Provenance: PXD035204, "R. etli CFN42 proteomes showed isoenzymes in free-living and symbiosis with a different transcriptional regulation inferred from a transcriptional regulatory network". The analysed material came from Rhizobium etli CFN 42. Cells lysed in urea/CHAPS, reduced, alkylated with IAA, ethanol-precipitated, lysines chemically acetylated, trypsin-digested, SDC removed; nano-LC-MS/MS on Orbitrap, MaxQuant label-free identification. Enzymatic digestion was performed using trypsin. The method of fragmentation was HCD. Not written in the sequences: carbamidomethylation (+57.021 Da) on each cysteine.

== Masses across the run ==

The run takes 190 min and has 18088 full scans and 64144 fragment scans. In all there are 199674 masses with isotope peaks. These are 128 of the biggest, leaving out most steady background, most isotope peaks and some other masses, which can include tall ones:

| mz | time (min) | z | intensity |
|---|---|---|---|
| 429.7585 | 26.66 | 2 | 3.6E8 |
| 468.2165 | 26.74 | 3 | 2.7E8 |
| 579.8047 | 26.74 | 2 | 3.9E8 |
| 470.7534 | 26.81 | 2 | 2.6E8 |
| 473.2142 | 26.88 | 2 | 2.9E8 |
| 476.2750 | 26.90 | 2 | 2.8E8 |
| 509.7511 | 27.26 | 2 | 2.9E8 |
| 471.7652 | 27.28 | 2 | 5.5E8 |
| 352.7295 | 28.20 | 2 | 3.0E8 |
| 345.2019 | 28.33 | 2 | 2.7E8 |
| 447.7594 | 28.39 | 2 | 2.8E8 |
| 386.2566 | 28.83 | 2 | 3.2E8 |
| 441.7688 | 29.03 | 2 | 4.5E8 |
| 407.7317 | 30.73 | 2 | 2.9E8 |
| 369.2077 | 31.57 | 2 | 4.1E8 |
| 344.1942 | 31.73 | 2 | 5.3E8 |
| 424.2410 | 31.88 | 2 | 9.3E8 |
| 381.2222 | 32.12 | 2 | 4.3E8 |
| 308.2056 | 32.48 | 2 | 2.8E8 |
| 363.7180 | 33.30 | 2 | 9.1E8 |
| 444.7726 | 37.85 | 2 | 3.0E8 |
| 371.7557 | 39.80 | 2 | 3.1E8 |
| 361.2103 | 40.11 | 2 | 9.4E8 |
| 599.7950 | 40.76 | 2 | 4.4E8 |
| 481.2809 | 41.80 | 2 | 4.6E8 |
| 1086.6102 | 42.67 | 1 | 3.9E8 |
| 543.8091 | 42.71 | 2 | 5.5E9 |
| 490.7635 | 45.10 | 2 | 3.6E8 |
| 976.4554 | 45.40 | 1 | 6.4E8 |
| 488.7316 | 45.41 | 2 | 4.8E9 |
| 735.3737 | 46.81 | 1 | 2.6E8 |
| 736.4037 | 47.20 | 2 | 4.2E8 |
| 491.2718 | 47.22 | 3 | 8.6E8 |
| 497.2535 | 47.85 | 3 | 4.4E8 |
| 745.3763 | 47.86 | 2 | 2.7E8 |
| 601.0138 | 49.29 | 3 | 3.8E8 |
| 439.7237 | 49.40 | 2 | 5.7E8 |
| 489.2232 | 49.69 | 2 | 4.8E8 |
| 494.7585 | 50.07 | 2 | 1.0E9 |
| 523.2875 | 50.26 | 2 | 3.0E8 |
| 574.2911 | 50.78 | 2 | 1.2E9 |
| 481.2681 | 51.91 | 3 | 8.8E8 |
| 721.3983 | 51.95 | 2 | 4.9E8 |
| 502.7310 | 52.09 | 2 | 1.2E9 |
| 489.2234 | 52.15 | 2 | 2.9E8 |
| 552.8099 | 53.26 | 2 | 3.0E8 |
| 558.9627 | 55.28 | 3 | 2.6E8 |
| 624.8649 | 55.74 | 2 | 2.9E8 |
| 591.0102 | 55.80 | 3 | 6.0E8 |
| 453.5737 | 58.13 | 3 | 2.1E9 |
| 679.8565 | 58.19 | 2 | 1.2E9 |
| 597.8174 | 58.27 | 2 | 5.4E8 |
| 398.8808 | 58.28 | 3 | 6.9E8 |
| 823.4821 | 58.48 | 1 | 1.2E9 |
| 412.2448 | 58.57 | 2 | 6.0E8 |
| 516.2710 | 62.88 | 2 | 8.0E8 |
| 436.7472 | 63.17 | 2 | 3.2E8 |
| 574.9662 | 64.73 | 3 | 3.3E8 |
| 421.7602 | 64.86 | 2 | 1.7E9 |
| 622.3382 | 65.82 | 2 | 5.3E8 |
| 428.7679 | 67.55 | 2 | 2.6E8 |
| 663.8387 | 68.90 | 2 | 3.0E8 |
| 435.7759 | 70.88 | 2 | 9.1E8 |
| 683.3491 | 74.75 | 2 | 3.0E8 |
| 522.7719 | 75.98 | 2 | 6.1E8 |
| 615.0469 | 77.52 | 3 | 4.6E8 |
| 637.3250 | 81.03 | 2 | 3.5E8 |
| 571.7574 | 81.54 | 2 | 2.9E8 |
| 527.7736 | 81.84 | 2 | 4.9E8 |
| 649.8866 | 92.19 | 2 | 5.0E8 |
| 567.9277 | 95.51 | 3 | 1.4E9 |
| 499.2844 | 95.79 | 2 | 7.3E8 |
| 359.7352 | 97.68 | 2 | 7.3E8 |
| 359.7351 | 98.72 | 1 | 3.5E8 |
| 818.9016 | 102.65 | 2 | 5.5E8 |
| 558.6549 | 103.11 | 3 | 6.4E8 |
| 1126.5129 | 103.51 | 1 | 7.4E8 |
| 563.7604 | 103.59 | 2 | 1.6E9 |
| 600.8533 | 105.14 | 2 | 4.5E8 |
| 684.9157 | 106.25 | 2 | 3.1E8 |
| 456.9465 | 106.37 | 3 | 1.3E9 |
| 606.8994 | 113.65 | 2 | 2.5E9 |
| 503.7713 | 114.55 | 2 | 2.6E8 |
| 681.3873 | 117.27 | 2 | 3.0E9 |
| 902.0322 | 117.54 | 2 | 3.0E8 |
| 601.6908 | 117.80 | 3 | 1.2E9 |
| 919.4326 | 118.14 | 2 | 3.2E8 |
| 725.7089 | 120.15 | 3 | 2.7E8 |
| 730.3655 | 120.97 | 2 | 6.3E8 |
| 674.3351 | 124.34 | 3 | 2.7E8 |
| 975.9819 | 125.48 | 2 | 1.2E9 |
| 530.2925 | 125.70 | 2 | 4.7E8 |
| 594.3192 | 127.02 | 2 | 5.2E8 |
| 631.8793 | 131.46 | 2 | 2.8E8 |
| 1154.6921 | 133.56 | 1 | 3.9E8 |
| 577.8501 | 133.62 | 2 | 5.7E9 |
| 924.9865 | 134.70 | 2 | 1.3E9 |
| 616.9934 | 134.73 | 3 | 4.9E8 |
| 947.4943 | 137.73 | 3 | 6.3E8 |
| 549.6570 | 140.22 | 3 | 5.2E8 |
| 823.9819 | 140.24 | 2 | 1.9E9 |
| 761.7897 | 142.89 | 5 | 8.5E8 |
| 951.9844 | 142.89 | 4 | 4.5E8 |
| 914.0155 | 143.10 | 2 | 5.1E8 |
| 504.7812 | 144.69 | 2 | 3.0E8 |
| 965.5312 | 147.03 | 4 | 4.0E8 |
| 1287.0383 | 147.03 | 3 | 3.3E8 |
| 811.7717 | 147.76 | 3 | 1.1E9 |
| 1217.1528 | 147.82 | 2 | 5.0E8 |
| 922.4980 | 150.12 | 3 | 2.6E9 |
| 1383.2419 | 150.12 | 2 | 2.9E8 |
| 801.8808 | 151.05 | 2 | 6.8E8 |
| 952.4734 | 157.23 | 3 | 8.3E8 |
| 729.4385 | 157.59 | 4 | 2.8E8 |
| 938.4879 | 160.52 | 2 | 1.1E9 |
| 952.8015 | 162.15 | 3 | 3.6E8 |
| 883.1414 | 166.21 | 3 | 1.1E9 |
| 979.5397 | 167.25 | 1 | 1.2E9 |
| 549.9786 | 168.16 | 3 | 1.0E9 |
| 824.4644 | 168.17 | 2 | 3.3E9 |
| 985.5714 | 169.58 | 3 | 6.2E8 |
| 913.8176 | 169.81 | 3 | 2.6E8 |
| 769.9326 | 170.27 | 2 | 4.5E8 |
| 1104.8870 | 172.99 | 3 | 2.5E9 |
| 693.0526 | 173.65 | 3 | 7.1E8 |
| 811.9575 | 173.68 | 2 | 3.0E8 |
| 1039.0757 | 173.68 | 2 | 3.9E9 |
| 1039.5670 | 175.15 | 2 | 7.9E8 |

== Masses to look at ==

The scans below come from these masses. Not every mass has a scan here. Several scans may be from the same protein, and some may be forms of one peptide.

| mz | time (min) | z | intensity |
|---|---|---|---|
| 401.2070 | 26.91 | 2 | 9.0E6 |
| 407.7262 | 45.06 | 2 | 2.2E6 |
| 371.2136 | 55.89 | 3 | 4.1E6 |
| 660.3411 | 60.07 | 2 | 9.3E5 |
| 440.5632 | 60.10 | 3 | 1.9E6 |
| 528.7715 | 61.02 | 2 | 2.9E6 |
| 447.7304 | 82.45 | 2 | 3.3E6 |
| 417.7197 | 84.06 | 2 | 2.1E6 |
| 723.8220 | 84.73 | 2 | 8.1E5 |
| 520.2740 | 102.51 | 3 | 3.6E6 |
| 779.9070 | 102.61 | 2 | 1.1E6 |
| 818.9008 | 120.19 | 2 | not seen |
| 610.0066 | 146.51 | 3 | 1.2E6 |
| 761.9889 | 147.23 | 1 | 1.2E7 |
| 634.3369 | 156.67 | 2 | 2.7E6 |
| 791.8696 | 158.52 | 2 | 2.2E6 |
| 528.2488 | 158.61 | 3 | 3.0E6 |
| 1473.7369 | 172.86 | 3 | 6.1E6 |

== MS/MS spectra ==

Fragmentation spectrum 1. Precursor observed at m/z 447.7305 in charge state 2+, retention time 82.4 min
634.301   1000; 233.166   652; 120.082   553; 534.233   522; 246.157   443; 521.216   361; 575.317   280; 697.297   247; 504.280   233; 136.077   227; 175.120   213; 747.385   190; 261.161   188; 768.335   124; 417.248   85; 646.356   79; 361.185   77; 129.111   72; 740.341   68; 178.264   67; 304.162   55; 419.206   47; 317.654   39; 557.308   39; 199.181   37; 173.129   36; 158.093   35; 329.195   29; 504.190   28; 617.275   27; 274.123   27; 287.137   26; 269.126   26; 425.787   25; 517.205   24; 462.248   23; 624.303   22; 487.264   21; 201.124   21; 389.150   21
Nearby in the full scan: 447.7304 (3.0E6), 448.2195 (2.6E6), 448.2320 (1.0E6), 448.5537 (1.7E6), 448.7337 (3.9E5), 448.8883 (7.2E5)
Peptide: FLLCDAR
Probability correct: 99%
From: Dehydratase nodulation protein (nodN, Q2K482)
Peak identities: 120.082: immonium F, 158.093: y1-NH3+, 175.120: y1+, 233.166: a2+, 246.157: y2+, 261.161: b2+, 274.123: internal LC, 317.654: y5++, 361.185: y3+, 389.150: internal LCD, 504.190: y4-NH3+, 521.216: y4+, 617.275: y5-NH3+, 634.301: y5+, 747.385: y6+
Likely also present: RFDDYAASLER, 3+, precursor 448.22. Ions: 304.162: y2+, 417.248: y3+, 419.206: b3+, 504.280: y4+, 534.233: b4+, 575.317: y5+, 646.356: y6+, 697.297: b5+, 768.335: b6+

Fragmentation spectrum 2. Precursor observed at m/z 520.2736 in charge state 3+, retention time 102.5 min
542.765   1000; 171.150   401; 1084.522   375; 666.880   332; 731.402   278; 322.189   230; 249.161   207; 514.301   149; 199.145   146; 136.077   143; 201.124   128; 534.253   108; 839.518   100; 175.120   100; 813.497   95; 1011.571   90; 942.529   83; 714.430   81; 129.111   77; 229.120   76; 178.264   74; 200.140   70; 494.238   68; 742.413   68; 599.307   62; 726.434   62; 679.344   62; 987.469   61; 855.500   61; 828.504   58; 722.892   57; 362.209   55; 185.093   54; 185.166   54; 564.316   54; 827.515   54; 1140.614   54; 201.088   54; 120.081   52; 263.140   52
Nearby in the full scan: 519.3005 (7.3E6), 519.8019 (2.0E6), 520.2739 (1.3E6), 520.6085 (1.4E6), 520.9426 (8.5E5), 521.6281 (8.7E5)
Peptide: VVYIPGNHDEFLR
Probability correct: 98%
From: Metallo-phosphoesterase protein (RHE_CH02352, Q2K7Q4)
Peak identities: 120.081: immonium F, 136.077: immonium Y, 171.150: a2+, 175.120: y1+, 199.145: b2+, 263.140: internal VY, 362.209: b3+, 494.238: y8++, 534.253: y9-NH3++, 542.765: y9++, 564.316: y4+, 599.307: y10++, 679.344: y5+, 987.469: y8+, 1084.522: y9+

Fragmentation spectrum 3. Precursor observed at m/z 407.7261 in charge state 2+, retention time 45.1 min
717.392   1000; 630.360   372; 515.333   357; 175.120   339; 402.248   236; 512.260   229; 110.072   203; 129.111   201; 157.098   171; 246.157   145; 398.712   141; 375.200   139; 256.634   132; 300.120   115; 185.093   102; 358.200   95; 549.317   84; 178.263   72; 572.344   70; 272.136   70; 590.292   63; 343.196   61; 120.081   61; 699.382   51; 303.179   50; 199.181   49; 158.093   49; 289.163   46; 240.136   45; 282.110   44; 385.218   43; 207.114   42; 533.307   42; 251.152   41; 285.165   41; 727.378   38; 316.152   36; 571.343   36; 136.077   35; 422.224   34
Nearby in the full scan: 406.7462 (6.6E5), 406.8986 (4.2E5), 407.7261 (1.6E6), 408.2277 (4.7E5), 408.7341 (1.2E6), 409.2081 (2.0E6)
Peptide: PSDILNR
Probability correct: 99%
From: Protein-export membrane protein SecG (secG, Q2K870)
Peak identities: 157.098: a2+, 158.093: y1-NH3+, 175.120: y1+, 185.093: b2+, 272.136: y2-NH3+, 282.110: b3-H2O+, 289.163: y2+, 300.120: b3+, 316.152: internal SDI, 385.218: y3-NH3+, 402.248: y3+, 515.333: y4+, 630.360: y5+, 699.382: y6-H2O+, 717.392: y6+

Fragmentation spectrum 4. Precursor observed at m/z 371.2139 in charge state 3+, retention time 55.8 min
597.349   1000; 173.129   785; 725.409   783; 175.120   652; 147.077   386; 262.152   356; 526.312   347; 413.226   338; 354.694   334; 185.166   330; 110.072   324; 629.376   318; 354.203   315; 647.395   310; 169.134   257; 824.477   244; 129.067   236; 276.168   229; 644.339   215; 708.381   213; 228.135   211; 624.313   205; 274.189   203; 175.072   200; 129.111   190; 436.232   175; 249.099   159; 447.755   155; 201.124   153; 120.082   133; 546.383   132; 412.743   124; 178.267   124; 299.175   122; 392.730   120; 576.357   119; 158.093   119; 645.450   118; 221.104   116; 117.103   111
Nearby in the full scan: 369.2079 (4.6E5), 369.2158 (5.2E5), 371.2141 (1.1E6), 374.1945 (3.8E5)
Peptide: SSIVQALHTR
Probability correct: 99%
From: Hypothetical conserved protein (RHE_PE00189, Q2K0H8)
Peak identities: 110.072: immonium H, 147.077: a2+, 158.093: y1-NH3+, 173.129: internal SI-CO, 175.072: b2+, 175.120: y1+, 201.124: internal SI, 228.135: internal VQ, 276.168: y2+, 299.175: y5++, 354.203: y6-H2O++, 354.694: y6-NH3++, 412.743: y7++, 413.226: y3+, 526.312: y4+, 597.349: y5+, 708.381: y6-NH3+, 725.409: y6+, 824.477: y7+

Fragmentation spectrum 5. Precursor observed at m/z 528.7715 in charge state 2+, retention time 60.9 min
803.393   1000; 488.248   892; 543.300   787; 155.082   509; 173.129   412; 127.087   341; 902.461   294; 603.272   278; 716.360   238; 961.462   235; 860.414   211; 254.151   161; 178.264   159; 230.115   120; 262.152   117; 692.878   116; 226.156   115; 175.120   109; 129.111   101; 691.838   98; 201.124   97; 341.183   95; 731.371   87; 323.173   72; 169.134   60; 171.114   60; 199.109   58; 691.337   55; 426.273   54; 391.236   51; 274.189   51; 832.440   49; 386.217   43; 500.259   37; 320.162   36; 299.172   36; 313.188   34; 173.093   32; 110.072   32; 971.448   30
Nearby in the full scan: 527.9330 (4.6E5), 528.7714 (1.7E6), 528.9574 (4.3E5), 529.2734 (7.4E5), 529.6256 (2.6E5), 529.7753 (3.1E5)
Peptide: GPVSIDPESR
Probability correct: 99%
From: Branched-chain amino acid ABC transporter, substrate-binding protein (RHE_CH03445, Q2K4N4)
Peak identities: 127.087: a2+, 155.082: b2+, 173.129: internal SI-CO, 175.120: y1+, 201.124: internal SI, 226.156: a3+, 254.151: b3+, 262.152: y2+, 313.188: a4+, 323.173: b4-H2O+, 341.183: b4+, 488.248: y4+, 500.259: y9++, 603.272: y5+, 716.360: y6+, 803.393: y7+, 902.461: y8+

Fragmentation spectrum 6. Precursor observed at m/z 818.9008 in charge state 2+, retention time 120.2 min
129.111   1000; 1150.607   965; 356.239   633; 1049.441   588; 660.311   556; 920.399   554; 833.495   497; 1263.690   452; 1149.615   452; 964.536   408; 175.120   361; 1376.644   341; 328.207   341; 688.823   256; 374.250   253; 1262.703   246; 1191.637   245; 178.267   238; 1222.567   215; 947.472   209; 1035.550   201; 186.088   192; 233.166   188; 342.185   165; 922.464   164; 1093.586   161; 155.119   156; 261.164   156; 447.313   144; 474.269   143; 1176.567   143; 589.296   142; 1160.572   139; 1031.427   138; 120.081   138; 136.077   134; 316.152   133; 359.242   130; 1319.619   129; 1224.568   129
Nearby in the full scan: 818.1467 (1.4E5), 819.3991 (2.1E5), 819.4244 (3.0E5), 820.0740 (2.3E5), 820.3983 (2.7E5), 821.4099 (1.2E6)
Peptide: MPLATNDFSPIM(ox)QR
Probability correct: 50%
From: Branched-chain amino acid ABC transporter, substrate-binding protein (RHE_CH03445, Q2K4N4), if the peptide is right
Peak identities: 120.081: immonium F, 175.120: y1+, 342.185: b3+, 1160.572: y10-CH4SO+, 1224.568: y10+

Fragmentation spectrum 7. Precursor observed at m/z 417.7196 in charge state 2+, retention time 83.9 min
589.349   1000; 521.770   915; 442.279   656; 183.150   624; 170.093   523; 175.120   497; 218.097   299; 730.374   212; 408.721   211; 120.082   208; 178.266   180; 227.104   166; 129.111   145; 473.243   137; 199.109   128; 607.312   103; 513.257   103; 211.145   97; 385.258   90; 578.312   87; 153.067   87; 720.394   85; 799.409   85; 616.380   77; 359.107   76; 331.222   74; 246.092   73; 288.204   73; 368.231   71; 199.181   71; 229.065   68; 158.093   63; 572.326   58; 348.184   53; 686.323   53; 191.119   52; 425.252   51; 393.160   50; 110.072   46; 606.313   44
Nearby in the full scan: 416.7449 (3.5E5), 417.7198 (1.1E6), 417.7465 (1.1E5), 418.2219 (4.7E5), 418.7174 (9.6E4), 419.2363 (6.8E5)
Peptide: NMFGPIR
Probability correct: 99%
From: Probable dihydrofolate reductase protein (RHE_CH02579, Q2K733)
Peak identities: 120.082: immonium F, 158.093: y1-NH3+, 175.120: y1+, 183.150: internal PI-CO, 211.145: internal PI, 218.097: a2+, 229.065: b2-NH3+, 246.092: b2+, 288.204: y2+, 368.231: y3-NH3+, 385.258: y3+, 393.160: b3+, 425.252: y4-NH3+, 442.279: y4+, 572.326: y5-NH3+, 589.349: y5+, 720.394: y6+

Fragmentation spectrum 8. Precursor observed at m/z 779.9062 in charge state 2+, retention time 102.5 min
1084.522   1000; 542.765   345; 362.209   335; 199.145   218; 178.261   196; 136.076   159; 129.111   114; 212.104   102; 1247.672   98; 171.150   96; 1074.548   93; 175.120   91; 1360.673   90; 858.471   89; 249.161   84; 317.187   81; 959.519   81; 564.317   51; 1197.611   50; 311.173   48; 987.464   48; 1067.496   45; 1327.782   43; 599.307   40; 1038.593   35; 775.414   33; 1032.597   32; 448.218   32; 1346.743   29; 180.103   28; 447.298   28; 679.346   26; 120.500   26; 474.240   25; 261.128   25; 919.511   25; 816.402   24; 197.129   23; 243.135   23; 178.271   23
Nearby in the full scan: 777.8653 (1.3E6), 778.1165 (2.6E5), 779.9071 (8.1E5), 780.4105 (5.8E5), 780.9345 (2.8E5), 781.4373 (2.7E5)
Same neutral mass as scan 2, in a different charge state and at about the same time. Shared peaks include scan 2's b3+, y1+, y4+, y5+, y8+, y9+, y9++ and y10++.
Peptide: VVYIPGNHDEFLR
Probability correct: 99%
From: Metallo-phosphoesterase protein (RHE_CH02352, Q2K7Q4)
Peak identities: 136.076: immonium Y, 171.150: a2+, 175.120: y1+, 199.145: b2+, 362.209: b3+, 542.765: y9++, 564.317: y4+, 599.307: y10++, 679.346: y5+, 816.402: y6+, 987.464: y8+, 1067.496: y9-NH3+, 1084.522: y9+, 1197.611: y10+, 1360.673: y11+

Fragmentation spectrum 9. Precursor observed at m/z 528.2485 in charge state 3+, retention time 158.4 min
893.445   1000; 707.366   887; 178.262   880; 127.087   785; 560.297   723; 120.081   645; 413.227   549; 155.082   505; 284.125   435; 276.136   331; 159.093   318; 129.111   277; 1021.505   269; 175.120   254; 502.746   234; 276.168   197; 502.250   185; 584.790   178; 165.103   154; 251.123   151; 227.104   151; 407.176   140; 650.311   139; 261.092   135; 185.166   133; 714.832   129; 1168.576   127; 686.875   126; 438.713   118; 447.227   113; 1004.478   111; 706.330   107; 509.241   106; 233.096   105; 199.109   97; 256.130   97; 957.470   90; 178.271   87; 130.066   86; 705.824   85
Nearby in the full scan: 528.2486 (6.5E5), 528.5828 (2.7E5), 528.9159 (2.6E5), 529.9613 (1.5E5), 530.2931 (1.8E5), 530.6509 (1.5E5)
Peptide: GPEMFQWFFHTR
Probability correct: 99%
From: Probable dihydrofolate reductase protein (RHE_CH02579, Q2K733)
Peak identities: 120.081: immonium F, 127.087: a2+, 155.082: b2+, 159.093: immonium W, 175.120: y1+, 199.109: internal PE-CO, 227.104: internal PE, 233.096: internal EM-CO, 256.130: a3+, 261.092: internal EM, 276.136: internal FQ, 276.168: y2+, 284.125: b3+, 407.176: internal MFQ, 413.227: y3+, 438.713: y6-NH3++, 447.227: y6++, 502.250: y7-H2O++, 502.746: y7-NH3++, 509.241: y11+++, 560.297: y4+, 584.790: y8++, 650.311: y9++, 705.824: y10-H2O++, 706.330: y10-H2O++ isotope, 707.366: y5+, 714.832: y10++, 893.445: y6+, 1004.478: y7-NH3+, 1021.505: y7+, 1168.576: y8+

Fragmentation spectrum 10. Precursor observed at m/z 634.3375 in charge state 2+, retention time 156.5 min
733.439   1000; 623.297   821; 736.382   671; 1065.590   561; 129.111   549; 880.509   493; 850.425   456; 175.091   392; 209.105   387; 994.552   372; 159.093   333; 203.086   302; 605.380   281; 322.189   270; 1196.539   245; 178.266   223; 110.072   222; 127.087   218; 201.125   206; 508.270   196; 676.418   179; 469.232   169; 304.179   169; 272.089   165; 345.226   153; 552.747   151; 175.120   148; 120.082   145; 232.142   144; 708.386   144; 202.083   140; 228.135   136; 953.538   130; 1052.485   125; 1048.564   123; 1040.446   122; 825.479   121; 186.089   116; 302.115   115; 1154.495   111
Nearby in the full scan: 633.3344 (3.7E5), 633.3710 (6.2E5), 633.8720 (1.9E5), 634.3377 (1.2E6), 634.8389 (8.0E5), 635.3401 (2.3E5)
Peptide: AMANFGAFILGR
Probability correct: 99%
From: Probable dihydrofolate reductase protein (RHE_CH02579, Q2K733)
Peak identities: 120.082: immonium F, 175.091: a2+, 175.120: y1+, 203.086: b2+, 232.142: y2+, 345.226: y3+, 605.380: y5+, 676.418: y6+, 733.439: y7+, 880.509: y8+, 994.552: y9+, 1048.564: y10-NH3+, 1065.590: y10+

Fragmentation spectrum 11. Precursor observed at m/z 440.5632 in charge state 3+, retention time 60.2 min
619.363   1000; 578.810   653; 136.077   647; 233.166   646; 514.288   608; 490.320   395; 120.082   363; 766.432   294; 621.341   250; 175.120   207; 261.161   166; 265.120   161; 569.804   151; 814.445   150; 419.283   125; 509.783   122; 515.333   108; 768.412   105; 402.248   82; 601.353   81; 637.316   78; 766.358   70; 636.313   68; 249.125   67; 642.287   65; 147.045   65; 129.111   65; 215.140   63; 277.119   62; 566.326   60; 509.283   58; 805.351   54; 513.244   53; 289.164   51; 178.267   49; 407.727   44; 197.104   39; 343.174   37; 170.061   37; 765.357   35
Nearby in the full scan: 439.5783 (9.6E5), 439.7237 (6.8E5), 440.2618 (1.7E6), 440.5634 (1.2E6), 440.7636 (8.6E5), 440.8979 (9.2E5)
Compared with scan 3, this peptide measures about 505.23 Da heavier. Recurring here: that scan's y1+, y2+, y3+ and y4+. Shifted by that mass: that scan's b3+ to 805.351 (b7+ here).
Peptide: YEGRPSDILNR
Probability correct: 99%
From: Protein-export membrane protein SecG (secG, Q2K870)
Peak identities: 136.077: immonium Y, 175.120: y1+, 265.120: a2+, 289.164: y2+, 343.174: internal EGR, 402.248: y3+, 407.727: y7++, 514.288: y9++, 515.333: y4+, 569.804: y10-H2O++, 578.810: y10++, 805.351: b7+, 814.445: y7+

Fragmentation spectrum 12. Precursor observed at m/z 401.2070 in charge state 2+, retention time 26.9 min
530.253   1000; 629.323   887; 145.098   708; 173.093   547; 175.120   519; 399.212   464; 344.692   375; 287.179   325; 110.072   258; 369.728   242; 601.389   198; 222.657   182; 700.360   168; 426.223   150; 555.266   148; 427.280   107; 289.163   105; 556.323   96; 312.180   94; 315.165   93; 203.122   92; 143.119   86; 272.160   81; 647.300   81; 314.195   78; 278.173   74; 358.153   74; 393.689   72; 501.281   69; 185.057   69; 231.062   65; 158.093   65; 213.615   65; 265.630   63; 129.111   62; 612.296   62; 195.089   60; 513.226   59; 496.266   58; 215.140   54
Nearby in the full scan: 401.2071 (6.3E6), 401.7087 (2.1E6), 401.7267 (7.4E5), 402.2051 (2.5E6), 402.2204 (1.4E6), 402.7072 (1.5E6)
Peptide: TAGHM(ox)LR
Probability correct: 85%
From: Glucose-methanol-choline oxidoreductase protein (NXC12_PE00861, A0AAN1BNI2)
Peak identities: 110.072: immonium H, 145.098: a2+, 158.093: y1-NH3+, 173.093: b2+, 175.120: y1+, 195.089: internal GH, 315.165: y5++, 612.296: y5-NH3+, 629.323: y5+, 700.360: y6+

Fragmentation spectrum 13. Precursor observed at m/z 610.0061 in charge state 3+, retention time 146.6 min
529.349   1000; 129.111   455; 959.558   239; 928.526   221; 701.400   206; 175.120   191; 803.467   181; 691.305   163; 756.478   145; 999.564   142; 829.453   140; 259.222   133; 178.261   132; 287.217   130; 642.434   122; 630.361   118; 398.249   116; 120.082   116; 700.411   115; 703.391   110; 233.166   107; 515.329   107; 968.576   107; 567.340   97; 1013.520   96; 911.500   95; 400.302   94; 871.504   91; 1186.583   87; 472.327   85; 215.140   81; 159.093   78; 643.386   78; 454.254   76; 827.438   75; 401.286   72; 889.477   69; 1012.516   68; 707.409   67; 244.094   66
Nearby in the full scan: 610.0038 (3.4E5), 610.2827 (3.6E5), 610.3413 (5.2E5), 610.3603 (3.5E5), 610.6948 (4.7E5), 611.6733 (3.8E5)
Peptide: unknown

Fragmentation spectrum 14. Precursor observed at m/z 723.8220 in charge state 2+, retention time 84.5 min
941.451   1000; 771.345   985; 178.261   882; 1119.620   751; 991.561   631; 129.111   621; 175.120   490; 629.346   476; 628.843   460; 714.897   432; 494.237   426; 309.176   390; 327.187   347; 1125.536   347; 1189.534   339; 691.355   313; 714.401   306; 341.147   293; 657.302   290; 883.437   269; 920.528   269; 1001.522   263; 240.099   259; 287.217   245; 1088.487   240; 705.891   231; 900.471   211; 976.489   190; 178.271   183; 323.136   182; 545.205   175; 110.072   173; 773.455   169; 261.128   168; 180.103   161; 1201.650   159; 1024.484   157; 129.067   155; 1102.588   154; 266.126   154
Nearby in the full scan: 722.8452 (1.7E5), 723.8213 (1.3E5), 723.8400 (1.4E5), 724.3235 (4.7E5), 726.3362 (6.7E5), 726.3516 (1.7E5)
Peptide: EQTM(ox)GINYGFDR
Probability correct: 99%
From: Dehydratase nodulation protein (nodN, Q2K482)
Peak identities: 175.120: y1+, 240.099: b2-H2O+, 341.147: b3-H2O+, 494.237: y4+, 545.205: b5-H2O+, 657.302: y5+, 771.345: y6+, 941.451: y8+, 1024.484: y9-CH4SO+, 1088.487: y9+, 1125.536: y10-CH4SO+, 1189.534: y10+

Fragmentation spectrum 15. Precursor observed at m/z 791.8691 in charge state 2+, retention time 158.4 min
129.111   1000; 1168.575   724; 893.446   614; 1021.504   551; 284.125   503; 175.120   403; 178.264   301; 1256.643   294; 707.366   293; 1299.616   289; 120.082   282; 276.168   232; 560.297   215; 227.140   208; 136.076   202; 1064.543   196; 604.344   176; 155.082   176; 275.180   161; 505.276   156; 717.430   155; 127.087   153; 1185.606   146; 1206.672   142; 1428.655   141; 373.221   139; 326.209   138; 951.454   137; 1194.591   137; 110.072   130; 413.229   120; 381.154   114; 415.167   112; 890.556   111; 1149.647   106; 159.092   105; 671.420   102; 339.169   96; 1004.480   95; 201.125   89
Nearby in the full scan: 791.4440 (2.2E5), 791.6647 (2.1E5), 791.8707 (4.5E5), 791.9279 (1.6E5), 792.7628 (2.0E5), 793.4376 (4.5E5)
The same neutral mass as scan 9, in a different charge state and at about the same time. Shared peaks include scan 9's y1+, y2+, y3+, y4+, y5+, y6+, y7+ and y8+.
Peptide: GPEMFQWFFHTR
Probability correct: 99%
From: Probable dihydrofolate reductase protein (RHE_CH02579, Q2K733)
Peak identities: 110.072: immonium H, 120.082: immonium F, 127.087: a2+, 155.082: b2+, 159.092: immonium W, 175.120: y1+, 276.168: y2+, 284.125: b3+, 413.229: y3+, 415.167: b4+, 560.297: y4+, 707.366: y5+, 893.446: y6+, 1004.480: y7-NH3+, 1021.504: y7+, 1168.575: y8+, 1299.616: y9+, 1428.655: y10+

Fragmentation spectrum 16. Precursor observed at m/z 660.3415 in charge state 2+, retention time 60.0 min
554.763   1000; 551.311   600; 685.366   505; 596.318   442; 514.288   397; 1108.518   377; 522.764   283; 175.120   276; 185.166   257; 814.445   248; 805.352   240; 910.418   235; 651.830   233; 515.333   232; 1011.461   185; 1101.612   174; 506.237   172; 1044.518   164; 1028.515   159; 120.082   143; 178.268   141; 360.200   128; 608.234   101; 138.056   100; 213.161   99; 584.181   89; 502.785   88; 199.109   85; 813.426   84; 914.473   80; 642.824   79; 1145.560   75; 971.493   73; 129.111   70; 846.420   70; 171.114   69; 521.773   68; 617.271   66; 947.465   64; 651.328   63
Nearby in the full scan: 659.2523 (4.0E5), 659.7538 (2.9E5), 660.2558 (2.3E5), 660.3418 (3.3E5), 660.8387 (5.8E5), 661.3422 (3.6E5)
The same neutral mass as scan 11, at another charge and at about the same time. Recurring here: that scan's b7+, y1+, y4+, y7+ and y9++.
Peptide: YEGRPSDILNR
Probability correct: 90%
From: Protein-export membrane protein SecG (secG, Q2K870)
Peak identities: 175.120: y1+, 506.237: b4+, 514.288: y9++, 515.333: y4+, 651.830: p-NH3++, 805.352: b7+, 814.445: y7+, 1145.560: b10+

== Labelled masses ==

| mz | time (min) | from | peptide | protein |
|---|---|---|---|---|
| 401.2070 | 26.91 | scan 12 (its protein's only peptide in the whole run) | TAGHM(ox)LR | Glucose-methanol-choline oxidoreductase protein (A0AAN1BNI2) (rests on one peptide) |
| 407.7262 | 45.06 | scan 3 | PSDILNR | secG |
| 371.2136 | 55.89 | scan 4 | SSIVQALHTR | Hypothetical conserved protein (Q2K0H8) |
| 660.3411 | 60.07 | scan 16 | YEGRPSDILNR | secG |
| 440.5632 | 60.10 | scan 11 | YEGRPSDILNR | secG |
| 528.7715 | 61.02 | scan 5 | GPVSIDPESR | Branched-chain amino acid ABC transporter, substrate-binding protein (Q2K4N4) |
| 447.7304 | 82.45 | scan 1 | FLLCDAR | nodN |
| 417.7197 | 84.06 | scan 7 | NMFGPIR | Probable dihydrofolate reductase protein (Q2K733) |
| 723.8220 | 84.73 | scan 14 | EQTM(ox)GINYGFDR | nodN |
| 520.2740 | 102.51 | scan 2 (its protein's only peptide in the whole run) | VVYIPGNHDEFLR | Metallo-phosphoesterase protein (Q2K7Q4) (rests on one peptide) |
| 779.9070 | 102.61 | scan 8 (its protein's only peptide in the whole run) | VVYIPGNHDEFLR | Metallo-phosphoesterase protein (Q2K7Q4) (rests on one peptide) |
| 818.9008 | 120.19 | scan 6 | MPLATNDFSPIM(ox)QR (uncertain) | Branched-chain amino acid ABC transporter, substrate-binding protein (Q2K4N4), if the peptide is right |
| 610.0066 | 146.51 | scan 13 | not assigned | - |
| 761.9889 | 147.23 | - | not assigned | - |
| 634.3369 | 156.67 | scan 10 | AMANFGAFILGR | Probable dihydrofolate reductase protein (Q2K733) |
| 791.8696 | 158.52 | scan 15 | GPEMFQWFFHTR | Probable dihydrofolate reductase protein (Q2K733) |
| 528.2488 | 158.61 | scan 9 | GPEMFQWFFHTR | Probable dihydrofolate reductase protein (Q2K733) |
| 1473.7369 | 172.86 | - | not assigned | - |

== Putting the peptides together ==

- Scans 1 and 14: 2 peptides of Dehydratase nodulation protein (nodN, Q2K482). These scans cover residues 84-95 and 112-118 of its 162 residues.
- Scans 3, 11 and 16: 2 peptides of Protein-export membrane protein SecG (secG, Q2K870). These scans cover residues 72-82 of its 162 residues.
- Scans 7, 9, 10 and 15: 3 peptides of Probable dihydrofolate reductase protein (RHE_CH02579, Q2K733). These scans cover residues 32-43 and 66-84 of its 213 residues.